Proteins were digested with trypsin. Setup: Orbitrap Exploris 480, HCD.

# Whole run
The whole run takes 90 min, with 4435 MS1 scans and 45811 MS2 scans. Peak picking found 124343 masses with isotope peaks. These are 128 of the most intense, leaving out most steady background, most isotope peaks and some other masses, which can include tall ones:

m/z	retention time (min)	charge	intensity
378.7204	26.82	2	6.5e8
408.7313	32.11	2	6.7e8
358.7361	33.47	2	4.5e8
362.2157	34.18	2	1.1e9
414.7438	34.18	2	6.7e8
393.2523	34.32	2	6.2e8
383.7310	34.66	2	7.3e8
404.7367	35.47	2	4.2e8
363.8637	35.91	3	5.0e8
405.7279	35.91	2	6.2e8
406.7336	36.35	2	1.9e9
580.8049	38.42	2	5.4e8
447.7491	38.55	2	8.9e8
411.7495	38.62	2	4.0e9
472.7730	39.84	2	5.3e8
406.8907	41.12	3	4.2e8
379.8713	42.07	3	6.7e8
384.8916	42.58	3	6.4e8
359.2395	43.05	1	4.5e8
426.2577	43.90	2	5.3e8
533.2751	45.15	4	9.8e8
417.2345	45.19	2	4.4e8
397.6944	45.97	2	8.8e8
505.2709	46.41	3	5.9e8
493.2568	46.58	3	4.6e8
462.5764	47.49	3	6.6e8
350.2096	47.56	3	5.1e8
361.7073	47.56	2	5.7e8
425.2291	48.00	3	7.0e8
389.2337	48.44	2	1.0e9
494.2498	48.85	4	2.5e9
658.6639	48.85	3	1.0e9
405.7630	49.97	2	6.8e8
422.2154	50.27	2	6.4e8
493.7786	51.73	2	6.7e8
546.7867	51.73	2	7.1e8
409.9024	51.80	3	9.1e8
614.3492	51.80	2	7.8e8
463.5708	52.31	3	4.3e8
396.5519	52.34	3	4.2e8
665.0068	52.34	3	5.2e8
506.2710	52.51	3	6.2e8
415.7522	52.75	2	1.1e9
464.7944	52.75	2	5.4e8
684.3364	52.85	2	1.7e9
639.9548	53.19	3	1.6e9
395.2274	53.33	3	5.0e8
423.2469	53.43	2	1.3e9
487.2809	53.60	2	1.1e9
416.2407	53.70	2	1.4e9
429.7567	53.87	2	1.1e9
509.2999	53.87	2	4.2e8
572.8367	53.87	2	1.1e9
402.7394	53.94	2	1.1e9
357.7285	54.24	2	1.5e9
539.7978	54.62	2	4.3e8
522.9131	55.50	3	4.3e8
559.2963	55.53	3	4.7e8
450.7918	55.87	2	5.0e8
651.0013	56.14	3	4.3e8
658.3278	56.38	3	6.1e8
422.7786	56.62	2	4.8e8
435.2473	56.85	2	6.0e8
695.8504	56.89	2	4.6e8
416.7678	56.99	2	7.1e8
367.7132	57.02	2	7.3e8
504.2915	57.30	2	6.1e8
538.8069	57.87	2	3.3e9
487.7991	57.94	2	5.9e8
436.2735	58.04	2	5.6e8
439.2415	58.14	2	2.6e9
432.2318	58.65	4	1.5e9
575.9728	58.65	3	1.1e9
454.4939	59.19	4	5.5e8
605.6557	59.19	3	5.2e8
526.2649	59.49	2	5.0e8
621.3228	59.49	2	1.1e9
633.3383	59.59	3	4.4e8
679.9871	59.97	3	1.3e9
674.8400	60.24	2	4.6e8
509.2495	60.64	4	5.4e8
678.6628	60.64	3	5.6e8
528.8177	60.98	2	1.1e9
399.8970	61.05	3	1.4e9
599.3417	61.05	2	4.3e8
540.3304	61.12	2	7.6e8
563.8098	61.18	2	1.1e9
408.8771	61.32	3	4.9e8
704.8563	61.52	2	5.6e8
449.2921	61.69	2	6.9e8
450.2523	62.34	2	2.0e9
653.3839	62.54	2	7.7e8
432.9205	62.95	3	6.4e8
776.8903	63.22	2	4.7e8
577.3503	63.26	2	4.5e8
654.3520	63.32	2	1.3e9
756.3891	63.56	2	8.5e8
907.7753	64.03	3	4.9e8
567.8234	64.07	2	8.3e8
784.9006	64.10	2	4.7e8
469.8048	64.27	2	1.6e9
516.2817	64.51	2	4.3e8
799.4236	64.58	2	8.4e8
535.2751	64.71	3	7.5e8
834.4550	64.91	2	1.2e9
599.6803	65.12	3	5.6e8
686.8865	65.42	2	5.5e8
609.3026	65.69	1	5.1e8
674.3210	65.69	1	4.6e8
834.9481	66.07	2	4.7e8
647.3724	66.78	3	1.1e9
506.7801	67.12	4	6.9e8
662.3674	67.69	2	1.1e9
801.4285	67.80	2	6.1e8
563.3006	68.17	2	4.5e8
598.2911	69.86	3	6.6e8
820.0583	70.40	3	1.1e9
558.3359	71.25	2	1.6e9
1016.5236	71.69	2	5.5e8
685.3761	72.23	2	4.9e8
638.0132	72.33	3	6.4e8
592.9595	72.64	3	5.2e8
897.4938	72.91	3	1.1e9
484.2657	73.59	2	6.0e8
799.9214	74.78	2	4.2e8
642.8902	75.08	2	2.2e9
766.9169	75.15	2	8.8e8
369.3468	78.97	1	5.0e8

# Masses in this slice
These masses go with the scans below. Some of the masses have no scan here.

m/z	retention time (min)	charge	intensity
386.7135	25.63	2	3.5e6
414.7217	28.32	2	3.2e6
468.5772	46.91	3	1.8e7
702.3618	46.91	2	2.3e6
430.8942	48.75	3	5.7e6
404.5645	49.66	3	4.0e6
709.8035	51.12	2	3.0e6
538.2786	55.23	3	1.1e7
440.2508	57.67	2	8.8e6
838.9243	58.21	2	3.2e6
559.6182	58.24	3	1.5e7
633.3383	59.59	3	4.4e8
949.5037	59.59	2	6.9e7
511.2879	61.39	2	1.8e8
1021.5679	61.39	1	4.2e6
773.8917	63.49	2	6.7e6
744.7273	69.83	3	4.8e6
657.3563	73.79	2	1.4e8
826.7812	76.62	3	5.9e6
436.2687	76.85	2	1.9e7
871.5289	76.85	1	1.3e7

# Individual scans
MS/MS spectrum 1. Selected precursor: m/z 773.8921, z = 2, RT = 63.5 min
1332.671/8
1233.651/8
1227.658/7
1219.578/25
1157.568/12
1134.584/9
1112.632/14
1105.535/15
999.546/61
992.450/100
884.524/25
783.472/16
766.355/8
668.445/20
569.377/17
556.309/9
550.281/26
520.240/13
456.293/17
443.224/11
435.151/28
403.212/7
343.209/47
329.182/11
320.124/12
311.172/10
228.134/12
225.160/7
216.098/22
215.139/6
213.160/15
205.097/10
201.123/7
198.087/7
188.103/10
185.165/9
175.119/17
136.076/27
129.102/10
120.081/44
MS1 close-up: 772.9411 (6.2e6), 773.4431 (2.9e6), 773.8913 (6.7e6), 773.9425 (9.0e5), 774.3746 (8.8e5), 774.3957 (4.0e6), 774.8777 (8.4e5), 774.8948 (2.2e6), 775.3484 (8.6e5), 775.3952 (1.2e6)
Marked peaks:
imm F	120.081
y1	175.119
internal-VI-CO	185.165
b2	205.097
internal-VI	213.160
b3	320.124
y3	343.209
b4	435.151
y4	456.293
y5	569.377
y6	668.445
y7	783.472
y8	884.524
y9	999.546
y10	1112.632
y11	1227.658
Ranking:
#1 FGDDIDTDVIIPAR (prob. 99%)

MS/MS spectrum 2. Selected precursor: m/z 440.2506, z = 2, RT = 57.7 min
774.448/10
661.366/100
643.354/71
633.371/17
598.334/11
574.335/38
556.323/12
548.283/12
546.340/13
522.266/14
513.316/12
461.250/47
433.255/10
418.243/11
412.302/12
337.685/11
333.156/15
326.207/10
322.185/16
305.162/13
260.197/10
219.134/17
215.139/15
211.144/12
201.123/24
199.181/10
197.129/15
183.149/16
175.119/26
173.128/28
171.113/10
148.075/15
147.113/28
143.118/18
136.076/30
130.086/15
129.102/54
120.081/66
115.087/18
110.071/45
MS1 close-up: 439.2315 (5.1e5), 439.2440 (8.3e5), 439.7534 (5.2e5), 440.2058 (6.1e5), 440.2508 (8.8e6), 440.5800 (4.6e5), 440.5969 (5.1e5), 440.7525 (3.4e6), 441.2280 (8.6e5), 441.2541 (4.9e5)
Marked peaks:
imm F	120.081
y2-H2O	201.123
y2	219.134
b7-H2O++	322.185
internal-GAGF	333.156
a5	433.255
b5	461.250
a6	546.340
b6-H2O	556.323
b6	574.335
a7	633.371
b7-H2O	643.354
b7	661.366
b8	774.448
Ranking:
#1 KGAGFLSIS (prob. 98%)

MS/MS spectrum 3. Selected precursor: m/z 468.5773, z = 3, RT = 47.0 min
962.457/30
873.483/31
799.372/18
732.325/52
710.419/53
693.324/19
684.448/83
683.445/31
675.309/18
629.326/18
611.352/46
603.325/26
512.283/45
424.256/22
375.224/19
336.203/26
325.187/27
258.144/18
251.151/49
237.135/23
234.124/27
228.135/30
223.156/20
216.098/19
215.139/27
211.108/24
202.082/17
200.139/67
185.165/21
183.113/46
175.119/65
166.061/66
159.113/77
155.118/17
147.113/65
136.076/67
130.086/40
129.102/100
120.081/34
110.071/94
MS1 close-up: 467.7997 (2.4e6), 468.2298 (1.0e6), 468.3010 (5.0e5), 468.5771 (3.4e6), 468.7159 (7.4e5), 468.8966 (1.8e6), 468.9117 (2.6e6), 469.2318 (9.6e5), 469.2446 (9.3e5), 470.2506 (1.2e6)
Marked peaks:
imm H	110.071
y1-H2O	129.102
y1-NH3	130.086
imm Y	136.076
y1	147.113
a2	200.139
b2-NH3	211.108
b2	228.135
y2-H2O	258.144
internal-VVH	336.203
y3	375.224
y4	512.283
y5	611.352
y6	710.419
y7	873.483
Ranking:
#1 LNSDTYVVHVEK (prob. 99%)

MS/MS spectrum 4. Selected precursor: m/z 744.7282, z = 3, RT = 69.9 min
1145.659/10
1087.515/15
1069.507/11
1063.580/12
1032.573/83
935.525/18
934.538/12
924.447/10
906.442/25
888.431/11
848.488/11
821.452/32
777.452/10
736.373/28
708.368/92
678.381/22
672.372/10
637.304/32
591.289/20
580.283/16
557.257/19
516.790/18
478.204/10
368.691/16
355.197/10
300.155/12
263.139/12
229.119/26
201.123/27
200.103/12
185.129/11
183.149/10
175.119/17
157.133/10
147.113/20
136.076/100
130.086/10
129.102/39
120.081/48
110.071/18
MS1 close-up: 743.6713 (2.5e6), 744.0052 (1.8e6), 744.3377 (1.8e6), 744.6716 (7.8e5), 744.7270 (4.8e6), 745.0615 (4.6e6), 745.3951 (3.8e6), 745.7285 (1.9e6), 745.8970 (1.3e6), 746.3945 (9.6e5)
Marked peaks:
imm H	110.071
imm F	120.081
y1-H2O	129.102
y1-NH3	130.086
imm Y	136.076
y1	147.113
internal-PSAV	355.197
b8++	368.691
y10++	516.790
b6	580.283
b7	637.304
y6	678.381
b8	736.373
y7	777.452
y8	848.488
b10-H2O	906.442
b10	924.447
y9	935.525
y10	1032.573
b11-H2O	1069.507
b11	1087.515
y11	1145.659
Ranking:
#1 AHASNVGVSTYLPSAVGFLVDK (prob. 99%)

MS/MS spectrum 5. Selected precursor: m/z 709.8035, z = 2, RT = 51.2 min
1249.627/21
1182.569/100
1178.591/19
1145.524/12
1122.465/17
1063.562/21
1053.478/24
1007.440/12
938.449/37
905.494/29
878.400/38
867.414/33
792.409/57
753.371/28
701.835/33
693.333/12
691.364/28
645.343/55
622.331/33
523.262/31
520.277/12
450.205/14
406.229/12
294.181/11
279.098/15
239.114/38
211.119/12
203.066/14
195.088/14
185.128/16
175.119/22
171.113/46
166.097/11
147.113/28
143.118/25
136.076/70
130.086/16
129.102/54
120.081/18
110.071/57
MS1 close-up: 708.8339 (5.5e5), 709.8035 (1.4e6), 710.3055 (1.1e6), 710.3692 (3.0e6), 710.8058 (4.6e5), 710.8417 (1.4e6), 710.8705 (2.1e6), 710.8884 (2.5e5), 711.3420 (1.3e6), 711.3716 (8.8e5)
Marked peaks:
imm Y	136.076
y1	175.119
b2	203.066
y4	523.262
y5	622.331
y6	753.371
y7	867.414
y8	938.449
y9	1053.478
Ranking:
#1 SDYDANMVANYR (prob. 99%)
Apparently also in the isolation window: VAADGTITGLDSATK, 2+, precursor 710.37. Ions: y1 147.113, b2 171.113, y4 406.229, y7 691.364, y8 792.409, y9 905.494, y11 1063.562, y12 1178.591, y13 1249.627

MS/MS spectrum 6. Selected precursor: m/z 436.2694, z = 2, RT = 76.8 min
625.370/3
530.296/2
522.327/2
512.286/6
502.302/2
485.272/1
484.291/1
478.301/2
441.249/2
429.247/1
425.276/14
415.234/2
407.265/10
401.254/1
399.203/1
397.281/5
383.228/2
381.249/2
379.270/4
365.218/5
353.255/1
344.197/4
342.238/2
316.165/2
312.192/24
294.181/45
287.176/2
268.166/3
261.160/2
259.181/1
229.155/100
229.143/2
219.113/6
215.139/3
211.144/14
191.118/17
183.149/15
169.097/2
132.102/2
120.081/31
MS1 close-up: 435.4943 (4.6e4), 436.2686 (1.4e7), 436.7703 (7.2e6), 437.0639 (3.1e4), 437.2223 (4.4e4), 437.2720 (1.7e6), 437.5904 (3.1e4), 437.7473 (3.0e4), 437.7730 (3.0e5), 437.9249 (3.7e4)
Marked peaks:
imm F	120.081
y1	132.102
internal-AP	169.097
a2	191.118
y2-H2O	211.144
internal-LT	215.139
b2	219.113
y2	229.155
internal-PLT-H2O	294.181
internal-PLT	312.192
b3	316.165
y3	342.238
internal-APLT	383.228
a4	401.254
y4-H2O	425.276
b4	429.247
a5	502.302
b5-H2O	512.286
internal-PLTLP	522.327
b5	530.296
b6-H2O	625.370
Ranking:
#1 FAPLTLPI (prob. 99%)

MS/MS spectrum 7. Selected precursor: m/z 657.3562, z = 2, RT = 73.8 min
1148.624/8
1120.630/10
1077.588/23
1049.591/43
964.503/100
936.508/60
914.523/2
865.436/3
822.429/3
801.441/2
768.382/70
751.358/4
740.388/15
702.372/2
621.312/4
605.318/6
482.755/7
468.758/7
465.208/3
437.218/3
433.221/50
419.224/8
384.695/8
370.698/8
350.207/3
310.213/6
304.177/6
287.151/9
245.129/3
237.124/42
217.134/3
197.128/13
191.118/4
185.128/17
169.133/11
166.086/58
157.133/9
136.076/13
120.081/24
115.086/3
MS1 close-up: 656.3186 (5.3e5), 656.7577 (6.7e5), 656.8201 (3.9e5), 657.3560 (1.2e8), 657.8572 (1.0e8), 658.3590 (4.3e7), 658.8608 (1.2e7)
Marked peaks:
imm F	120.081
imm Y	136.076
internal-IA-CO	157.133
y1	166.086
internal-PV-CO	169.133
internal-IA	185.128
internal-PV	197.128
internal-PF-CO	217.134
y2	237.124
internal-PF	245.129
b2-NH3	287.151
b2	304.177
internal-PVI	310.213
y3	350.207
b6++	384.695
b7++	433.221
b8++	482.755
b5	605.318
a6	740.388
b6-NH3	751.358
b6	768.382
b7	865.436
a8	936.508
b8	964.503
a9	1049.591
b9	1077.588
a10	1120.630
b10	1148.624
Ranking:
#1 FRPFGYPVIAF (prob. 99%)

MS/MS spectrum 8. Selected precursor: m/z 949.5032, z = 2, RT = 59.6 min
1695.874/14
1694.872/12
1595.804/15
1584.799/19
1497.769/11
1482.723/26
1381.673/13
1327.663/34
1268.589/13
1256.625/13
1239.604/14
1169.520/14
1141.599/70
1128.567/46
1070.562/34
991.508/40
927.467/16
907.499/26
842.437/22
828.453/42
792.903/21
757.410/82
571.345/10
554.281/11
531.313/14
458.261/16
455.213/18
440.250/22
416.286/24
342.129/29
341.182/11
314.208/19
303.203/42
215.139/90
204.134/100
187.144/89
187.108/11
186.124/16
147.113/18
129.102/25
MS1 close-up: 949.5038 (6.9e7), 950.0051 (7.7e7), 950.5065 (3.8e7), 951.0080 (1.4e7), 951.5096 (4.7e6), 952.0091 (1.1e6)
Marked peaks:
y1-H2O	129.102
y1	147.113
y2-H2O	186.124
y2-NH3	187.108
a2	187.144
y2	204.134
b2	215.139
y3	303.203
b3	314.208
internal-PED	342.129
y4	416.286
b5-H2O	440.250
internal-PEDL	455.213
b5	458.261
y5	531.313
internal-PEDLV	554.281
b6	571.345
y7	757.410
y15++	792.903
y8	828.453
y16++	842.437
b9	907.499
y9	991.508
b10	1070.562
y10	1128.567
b11	1141.599
y11-NH3	1239.604
y11	1256.625
y12	1327.663
b14	1482.723
y14	1497.769
y15	1584.799
b15	1595.804
b16	1694.872
b16 isotope	1695.874
Ranking:
#1 TIVSGIAQHYAPEDLVGK (prob. 99%)

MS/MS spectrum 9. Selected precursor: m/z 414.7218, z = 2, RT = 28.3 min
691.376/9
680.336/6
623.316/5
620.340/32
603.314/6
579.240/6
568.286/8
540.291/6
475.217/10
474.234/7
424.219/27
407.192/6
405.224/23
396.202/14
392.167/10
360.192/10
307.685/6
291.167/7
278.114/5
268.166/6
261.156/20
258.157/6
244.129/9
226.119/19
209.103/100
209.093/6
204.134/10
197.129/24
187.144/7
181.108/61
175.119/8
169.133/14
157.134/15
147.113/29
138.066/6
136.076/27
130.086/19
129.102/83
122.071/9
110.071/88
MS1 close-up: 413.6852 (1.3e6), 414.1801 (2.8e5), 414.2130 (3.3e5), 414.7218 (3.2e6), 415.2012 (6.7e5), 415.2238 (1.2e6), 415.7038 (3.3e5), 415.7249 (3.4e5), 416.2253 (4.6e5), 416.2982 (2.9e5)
Marked peaks:
imm H	110.071
y1-H2O	129.102
y1-NH3	130.086
imm Y	136.076
y1	147.113
internal-PV-CO	169.133
a2	181.108
internal-PV	197.129
b2	209.103
y2-NH3	244.129
y2	261.156
internal-APV	268.166
internal-YN	278.114
internal-PVY	360.192
b4	405.224
y3-NH3	407.192
y3	424.219
internal-PVYN	474.234
a5	540.291
b5	568.286
y5-NH3	603.314
y5	620.340
y6	691.376
Ranking:
#1 HAPVYNK (prob. 98%)

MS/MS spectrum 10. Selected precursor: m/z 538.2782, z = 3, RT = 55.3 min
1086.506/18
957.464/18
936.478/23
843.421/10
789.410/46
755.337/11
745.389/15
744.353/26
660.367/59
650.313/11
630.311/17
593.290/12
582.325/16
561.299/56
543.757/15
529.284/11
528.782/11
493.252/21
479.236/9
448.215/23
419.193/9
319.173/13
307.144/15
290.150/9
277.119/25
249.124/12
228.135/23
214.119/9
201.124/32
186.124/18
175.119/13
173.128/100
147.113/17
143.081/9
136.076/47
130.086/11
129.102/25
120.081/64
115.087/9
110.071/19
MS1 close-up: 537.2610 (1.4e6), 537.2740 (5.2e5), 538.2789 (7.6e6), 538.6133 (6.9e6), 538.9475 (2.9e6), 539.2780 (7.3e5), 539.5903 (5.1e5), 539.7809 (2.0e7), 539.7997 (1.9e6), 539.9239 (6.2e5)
Marked peaks:
imm H	110.071
imm F	120.081
a2	173.128
y1	175.119
internal-NV-CO	186.124
b2	201.124
internal-NV	214.119
internal-LN	228.135
y6-NH3++	307.144
y9++	479.236
y5	493.252
y10++	543.757
y11++	593.290
y6	630.311
y12++	650.313
y7	744.353
y8	843.421
y9	957.464
y10	1086.506
Ranking:
#1 SILNVENVNHGFGGR (prob. 99%)

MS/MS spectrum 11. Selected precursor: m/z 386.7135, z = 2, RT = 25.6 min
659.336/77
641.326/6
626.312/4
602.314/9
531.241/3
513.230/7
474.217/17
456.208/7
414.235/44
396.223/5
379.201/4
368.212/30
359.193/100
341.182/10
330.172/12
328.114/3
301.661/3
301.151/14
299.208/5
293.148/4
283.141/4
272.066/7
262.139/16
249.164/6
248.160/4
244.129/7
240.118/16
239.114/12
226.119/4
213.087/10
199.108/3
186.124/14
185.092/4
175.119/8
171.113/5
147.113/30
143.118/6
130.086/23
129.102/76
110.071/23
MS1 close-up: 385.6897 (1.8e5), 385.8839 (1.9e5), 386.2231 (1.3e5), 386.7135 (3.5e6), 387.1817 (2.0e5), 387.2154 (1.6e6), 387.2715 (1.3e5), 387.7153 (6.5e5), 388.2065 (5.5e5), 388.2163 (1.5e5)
Marked peaks:
y1-H2O	129.102
y1-NH3	130.086
a2	143.118
y1	147.113
b2	171.113
internal-DP-CO	185.092
internal-GK	186.124
b4-NH3++	199.108
internal-DP	213.087
y2-H2O	244.129
y2	262.139
y5-NH3++	293.148
b3	299.208
internal-GKD	301.151
y5++	301.661
internal-DPD	328.114
y6++	330.172
y3-H2O	341.182
y3	359.193
b4-H2O	396.223
b4	414.235
y4-H2O	456.208
y4	474.217
y5	602.314
b6	626.312
y6-H2O	641.326
y6	659.336
Ranking:
#1 LGKDPDK (prob. 99%)

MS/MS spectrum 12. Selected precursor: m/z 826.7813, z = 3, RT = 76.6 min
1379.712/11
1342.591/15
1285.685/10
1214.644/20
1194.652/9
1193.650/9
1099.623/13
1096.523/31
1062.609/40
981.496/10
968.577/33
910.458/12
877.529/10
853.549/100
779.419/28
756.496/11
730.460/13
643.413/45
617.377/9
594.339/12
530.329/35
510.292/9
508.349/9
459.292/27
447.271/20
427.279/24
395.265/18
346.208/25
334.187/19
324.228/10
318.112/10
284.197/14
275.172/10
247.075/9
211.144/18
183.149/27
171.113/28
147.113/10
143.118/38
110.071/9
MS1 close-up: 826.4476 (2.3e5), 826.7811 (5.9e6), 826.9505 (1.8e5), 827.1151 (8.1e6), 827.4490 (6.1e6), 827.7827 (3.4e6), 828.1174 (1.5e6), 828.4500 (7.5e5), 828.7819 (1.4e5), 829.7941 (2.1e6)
Marked peaks:
imm H	110.071
a2	143.118
y1	147.113
b2	171.113
internal-IP-CO	183.149
internal-IP	211.144
internal-DM	247.075
y2	275.172
b3	284.197
internal-MAD	318.112
internal-IIP	324.228
internal-PVH	334.187
y3	346.208
internal-PILA	395.265
y8++	427.279
internal-IPVH	447.271
y4	459.292
internal-PILAL	508.349
y5	530.329
internal-PVHIF	594.339
b6	617.377
y6	643.413
b7	730.460
y7	756.496
y8	853.549
b8	877.529
y9	968.577
b10	1062.609
y10	1099.623
b11	1193.650
b11 isotope	1194.652
y11	1214.644
y12	1285.685
b13	1379.712
Ranking:
#1 GIIPVHIFGQMADMDPILALAQK (prob. 99%)

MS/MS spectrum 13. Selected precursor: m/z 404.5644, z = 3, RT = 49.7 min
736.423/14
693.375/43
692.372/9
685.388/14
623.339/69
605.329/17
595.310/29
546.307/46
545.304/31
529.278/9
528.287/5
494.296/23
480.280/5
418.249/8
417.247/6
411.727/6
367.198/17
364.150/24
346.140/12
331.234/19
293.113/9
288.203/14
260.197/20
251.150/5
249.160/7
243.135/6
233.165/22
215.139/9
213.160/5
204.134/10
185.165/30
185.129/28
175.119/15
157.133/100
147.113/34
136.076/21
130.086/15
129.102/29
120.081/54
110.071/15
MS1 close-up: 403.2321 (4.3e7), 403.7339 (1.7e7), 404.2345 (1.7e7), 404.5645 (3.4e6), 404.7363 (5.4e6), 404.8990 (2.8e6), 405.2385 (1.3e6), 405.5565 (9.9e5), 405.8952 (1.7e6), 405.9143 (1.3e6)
Marked peaks:
imm H	110.071
y1-H2O	129.102
y1-NH3	130.086
imm Y	136.076
y1	147.113
a2	249.160
y7++	411.727
y6	685.388
Ranking:
#1 LYIHPQLAEK (prob. 90%)

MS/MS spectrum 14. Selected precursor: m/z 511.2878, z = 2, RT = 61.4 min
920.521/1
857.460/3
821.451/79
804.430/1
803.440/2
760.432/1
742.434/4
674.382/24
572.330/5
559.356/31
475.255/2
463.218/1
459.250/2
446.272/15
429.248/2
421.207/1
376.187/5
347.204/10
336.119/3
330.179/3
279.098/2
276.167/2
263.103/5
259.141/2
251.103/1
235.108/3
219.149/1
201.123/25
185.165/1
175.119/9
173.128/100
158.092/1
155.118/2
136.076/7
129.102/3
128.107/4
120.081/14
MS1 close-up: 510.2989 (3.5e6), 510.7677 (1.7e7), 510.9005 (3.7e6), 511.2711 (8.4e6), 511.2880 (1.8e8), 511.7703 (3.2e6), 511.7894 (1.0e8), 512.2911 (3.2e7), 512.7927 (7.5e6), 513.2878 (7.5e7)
Marked peaks:
imm F	120.081
y1-NH3	158.092
a2	173.128
y1	175.119
b2	201.123
internal-FD-CO	235.108
y2-NH3	259.141
internal-FD	263.103
y2	276.167
b3-H2O	330.179
y3	347.204
internal-FDL	376.187
y4-NH3	429.248
y4	446.272
b4	463.218
internal-VFDL	475.255
y5	559.356
y6	674.382
y7-H2O	803.440
y7-NH3	804.430
y7	821.451
y8	920.521
Ranking:
#1 TVFDLVATR (prob. 99%)

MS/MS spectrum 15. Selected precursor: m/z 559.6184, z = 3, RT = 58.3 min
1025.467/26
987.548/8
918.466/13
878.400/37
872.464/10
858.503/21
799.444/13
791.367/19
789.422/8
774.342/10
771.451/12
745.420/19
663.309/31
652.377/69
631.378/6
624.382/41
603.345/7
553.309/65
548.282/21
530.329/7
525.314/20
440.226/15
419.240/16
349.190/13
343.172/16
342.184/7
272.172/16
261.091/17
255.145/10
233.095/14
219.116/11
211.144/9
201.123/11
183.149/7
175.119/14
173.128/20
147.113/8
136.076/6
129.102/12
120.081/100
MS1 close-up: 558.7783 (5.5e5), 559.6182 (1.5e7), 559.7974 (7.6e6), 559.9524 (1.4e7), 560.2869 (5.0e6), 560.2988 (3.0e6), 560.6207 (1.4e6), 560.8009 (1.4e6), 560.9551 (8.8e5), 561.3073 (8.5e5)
Marked peaks:
imm F	120.081
y1	175.119
internal-PL-CO	183.149
internal-PL	211.144
y2-NH3	255.145
y2	272.172
b3	343.172
y3	419.240
b4	440.226
a5	525.314
y4	548.282
b5	553.309
a6	624.382
b6	652.377
y5	663.309
a7	771.451
y6-NH3	774.342
y6	791.367
b7	799.444
y7	878.400
y8	1025.467
Ranking:
#1 RGEPLVFSQDEFPR (prob. 99%)

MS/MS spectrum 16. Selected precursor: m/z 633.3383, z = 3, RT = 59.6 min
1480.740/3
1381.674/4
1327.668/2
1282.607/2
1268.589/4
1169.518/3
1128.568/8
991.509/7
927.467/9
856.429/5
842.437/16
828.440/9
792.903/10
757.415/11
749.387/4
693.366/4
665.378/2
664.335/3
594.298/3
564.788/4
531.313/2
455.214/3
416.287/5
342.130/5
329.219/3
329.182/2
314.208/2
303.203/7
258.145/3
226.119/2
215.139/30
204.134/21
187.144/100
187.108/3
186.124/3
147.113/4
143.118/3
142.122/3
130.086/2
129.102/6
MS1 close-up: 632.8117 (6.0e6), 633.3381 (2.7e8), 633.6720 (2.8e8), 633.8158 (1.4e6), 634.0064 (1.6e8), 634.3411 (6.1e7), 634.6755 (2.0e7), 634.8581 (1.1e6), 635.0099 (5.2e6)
Same neutral mass as scan 8, at another charge and at about the same time. The peaks in common include scan 8's y5, y7, y8, y9, y10, y12, y15++ and y16++.
Marked peaks:
y1-H2O	129.102
y1-NH3	130.086
y1	147.113
y2-H2O	186.124
y2-NH3	187.108
a2	187.144
y2	204.134
b2	215.139
internal-SGI	258.145
y3	303.203
b3	314.208
internal-SGIA	329.182
internal-PED	342.130
y4	416.287
internal-PEDL	455.214
y5	531.313
y10++	564.788
y12++	664.335
y14++	749.387
y7	757.415
y15++	792.903
y8	828.440
y16++	842.437
y9	991.509
y10	1128.568
y12	1327.668
y14-NH3	1480.740
Ranking:
#1 TIVSGIAQHYAPEDLVGK (prob. 99%)

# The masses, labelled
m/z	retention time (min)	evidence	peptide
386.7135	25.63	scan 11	LGKDPDK
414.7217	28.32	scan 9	HAPVYNK
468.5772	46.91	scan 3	LNSDTYVVHVEK
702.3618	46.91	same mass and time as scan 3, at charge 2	LNSDTYVVHVEK
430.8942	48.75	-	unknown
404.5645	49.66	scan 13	LYIHPQLAEK
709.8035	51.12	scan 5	SDYDANMVANYR
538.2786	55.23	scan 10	SILNVENVNHGFGGR
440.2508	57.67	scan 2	KGAGFLSIS
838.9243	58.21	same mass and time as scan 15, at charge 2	RGEPLVFSQDEFPR
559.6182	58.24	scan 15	RGEPLVFSQDEFPR
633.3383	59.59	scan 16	TIVSGIAQHYAPEDLVGK
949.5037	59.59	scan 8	TIVSGIAQHYAPEDLVGK
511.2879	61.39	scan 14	TVFDLVATR
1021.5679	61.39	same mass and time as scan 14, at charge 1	TVFDLVATR
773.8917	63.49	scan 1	FGDDIDTDVIIPAR
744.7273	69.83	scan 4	AHASNVGVSTYLPSAVGFLVDK
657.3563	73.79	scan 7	FRPFGYPVIAF
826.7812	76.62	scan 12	GIIPVHIFGQMADMDPILALAQK
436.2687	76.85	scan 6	FAPLTLPI
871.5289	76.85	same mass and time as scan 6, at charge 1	FAPLTLPI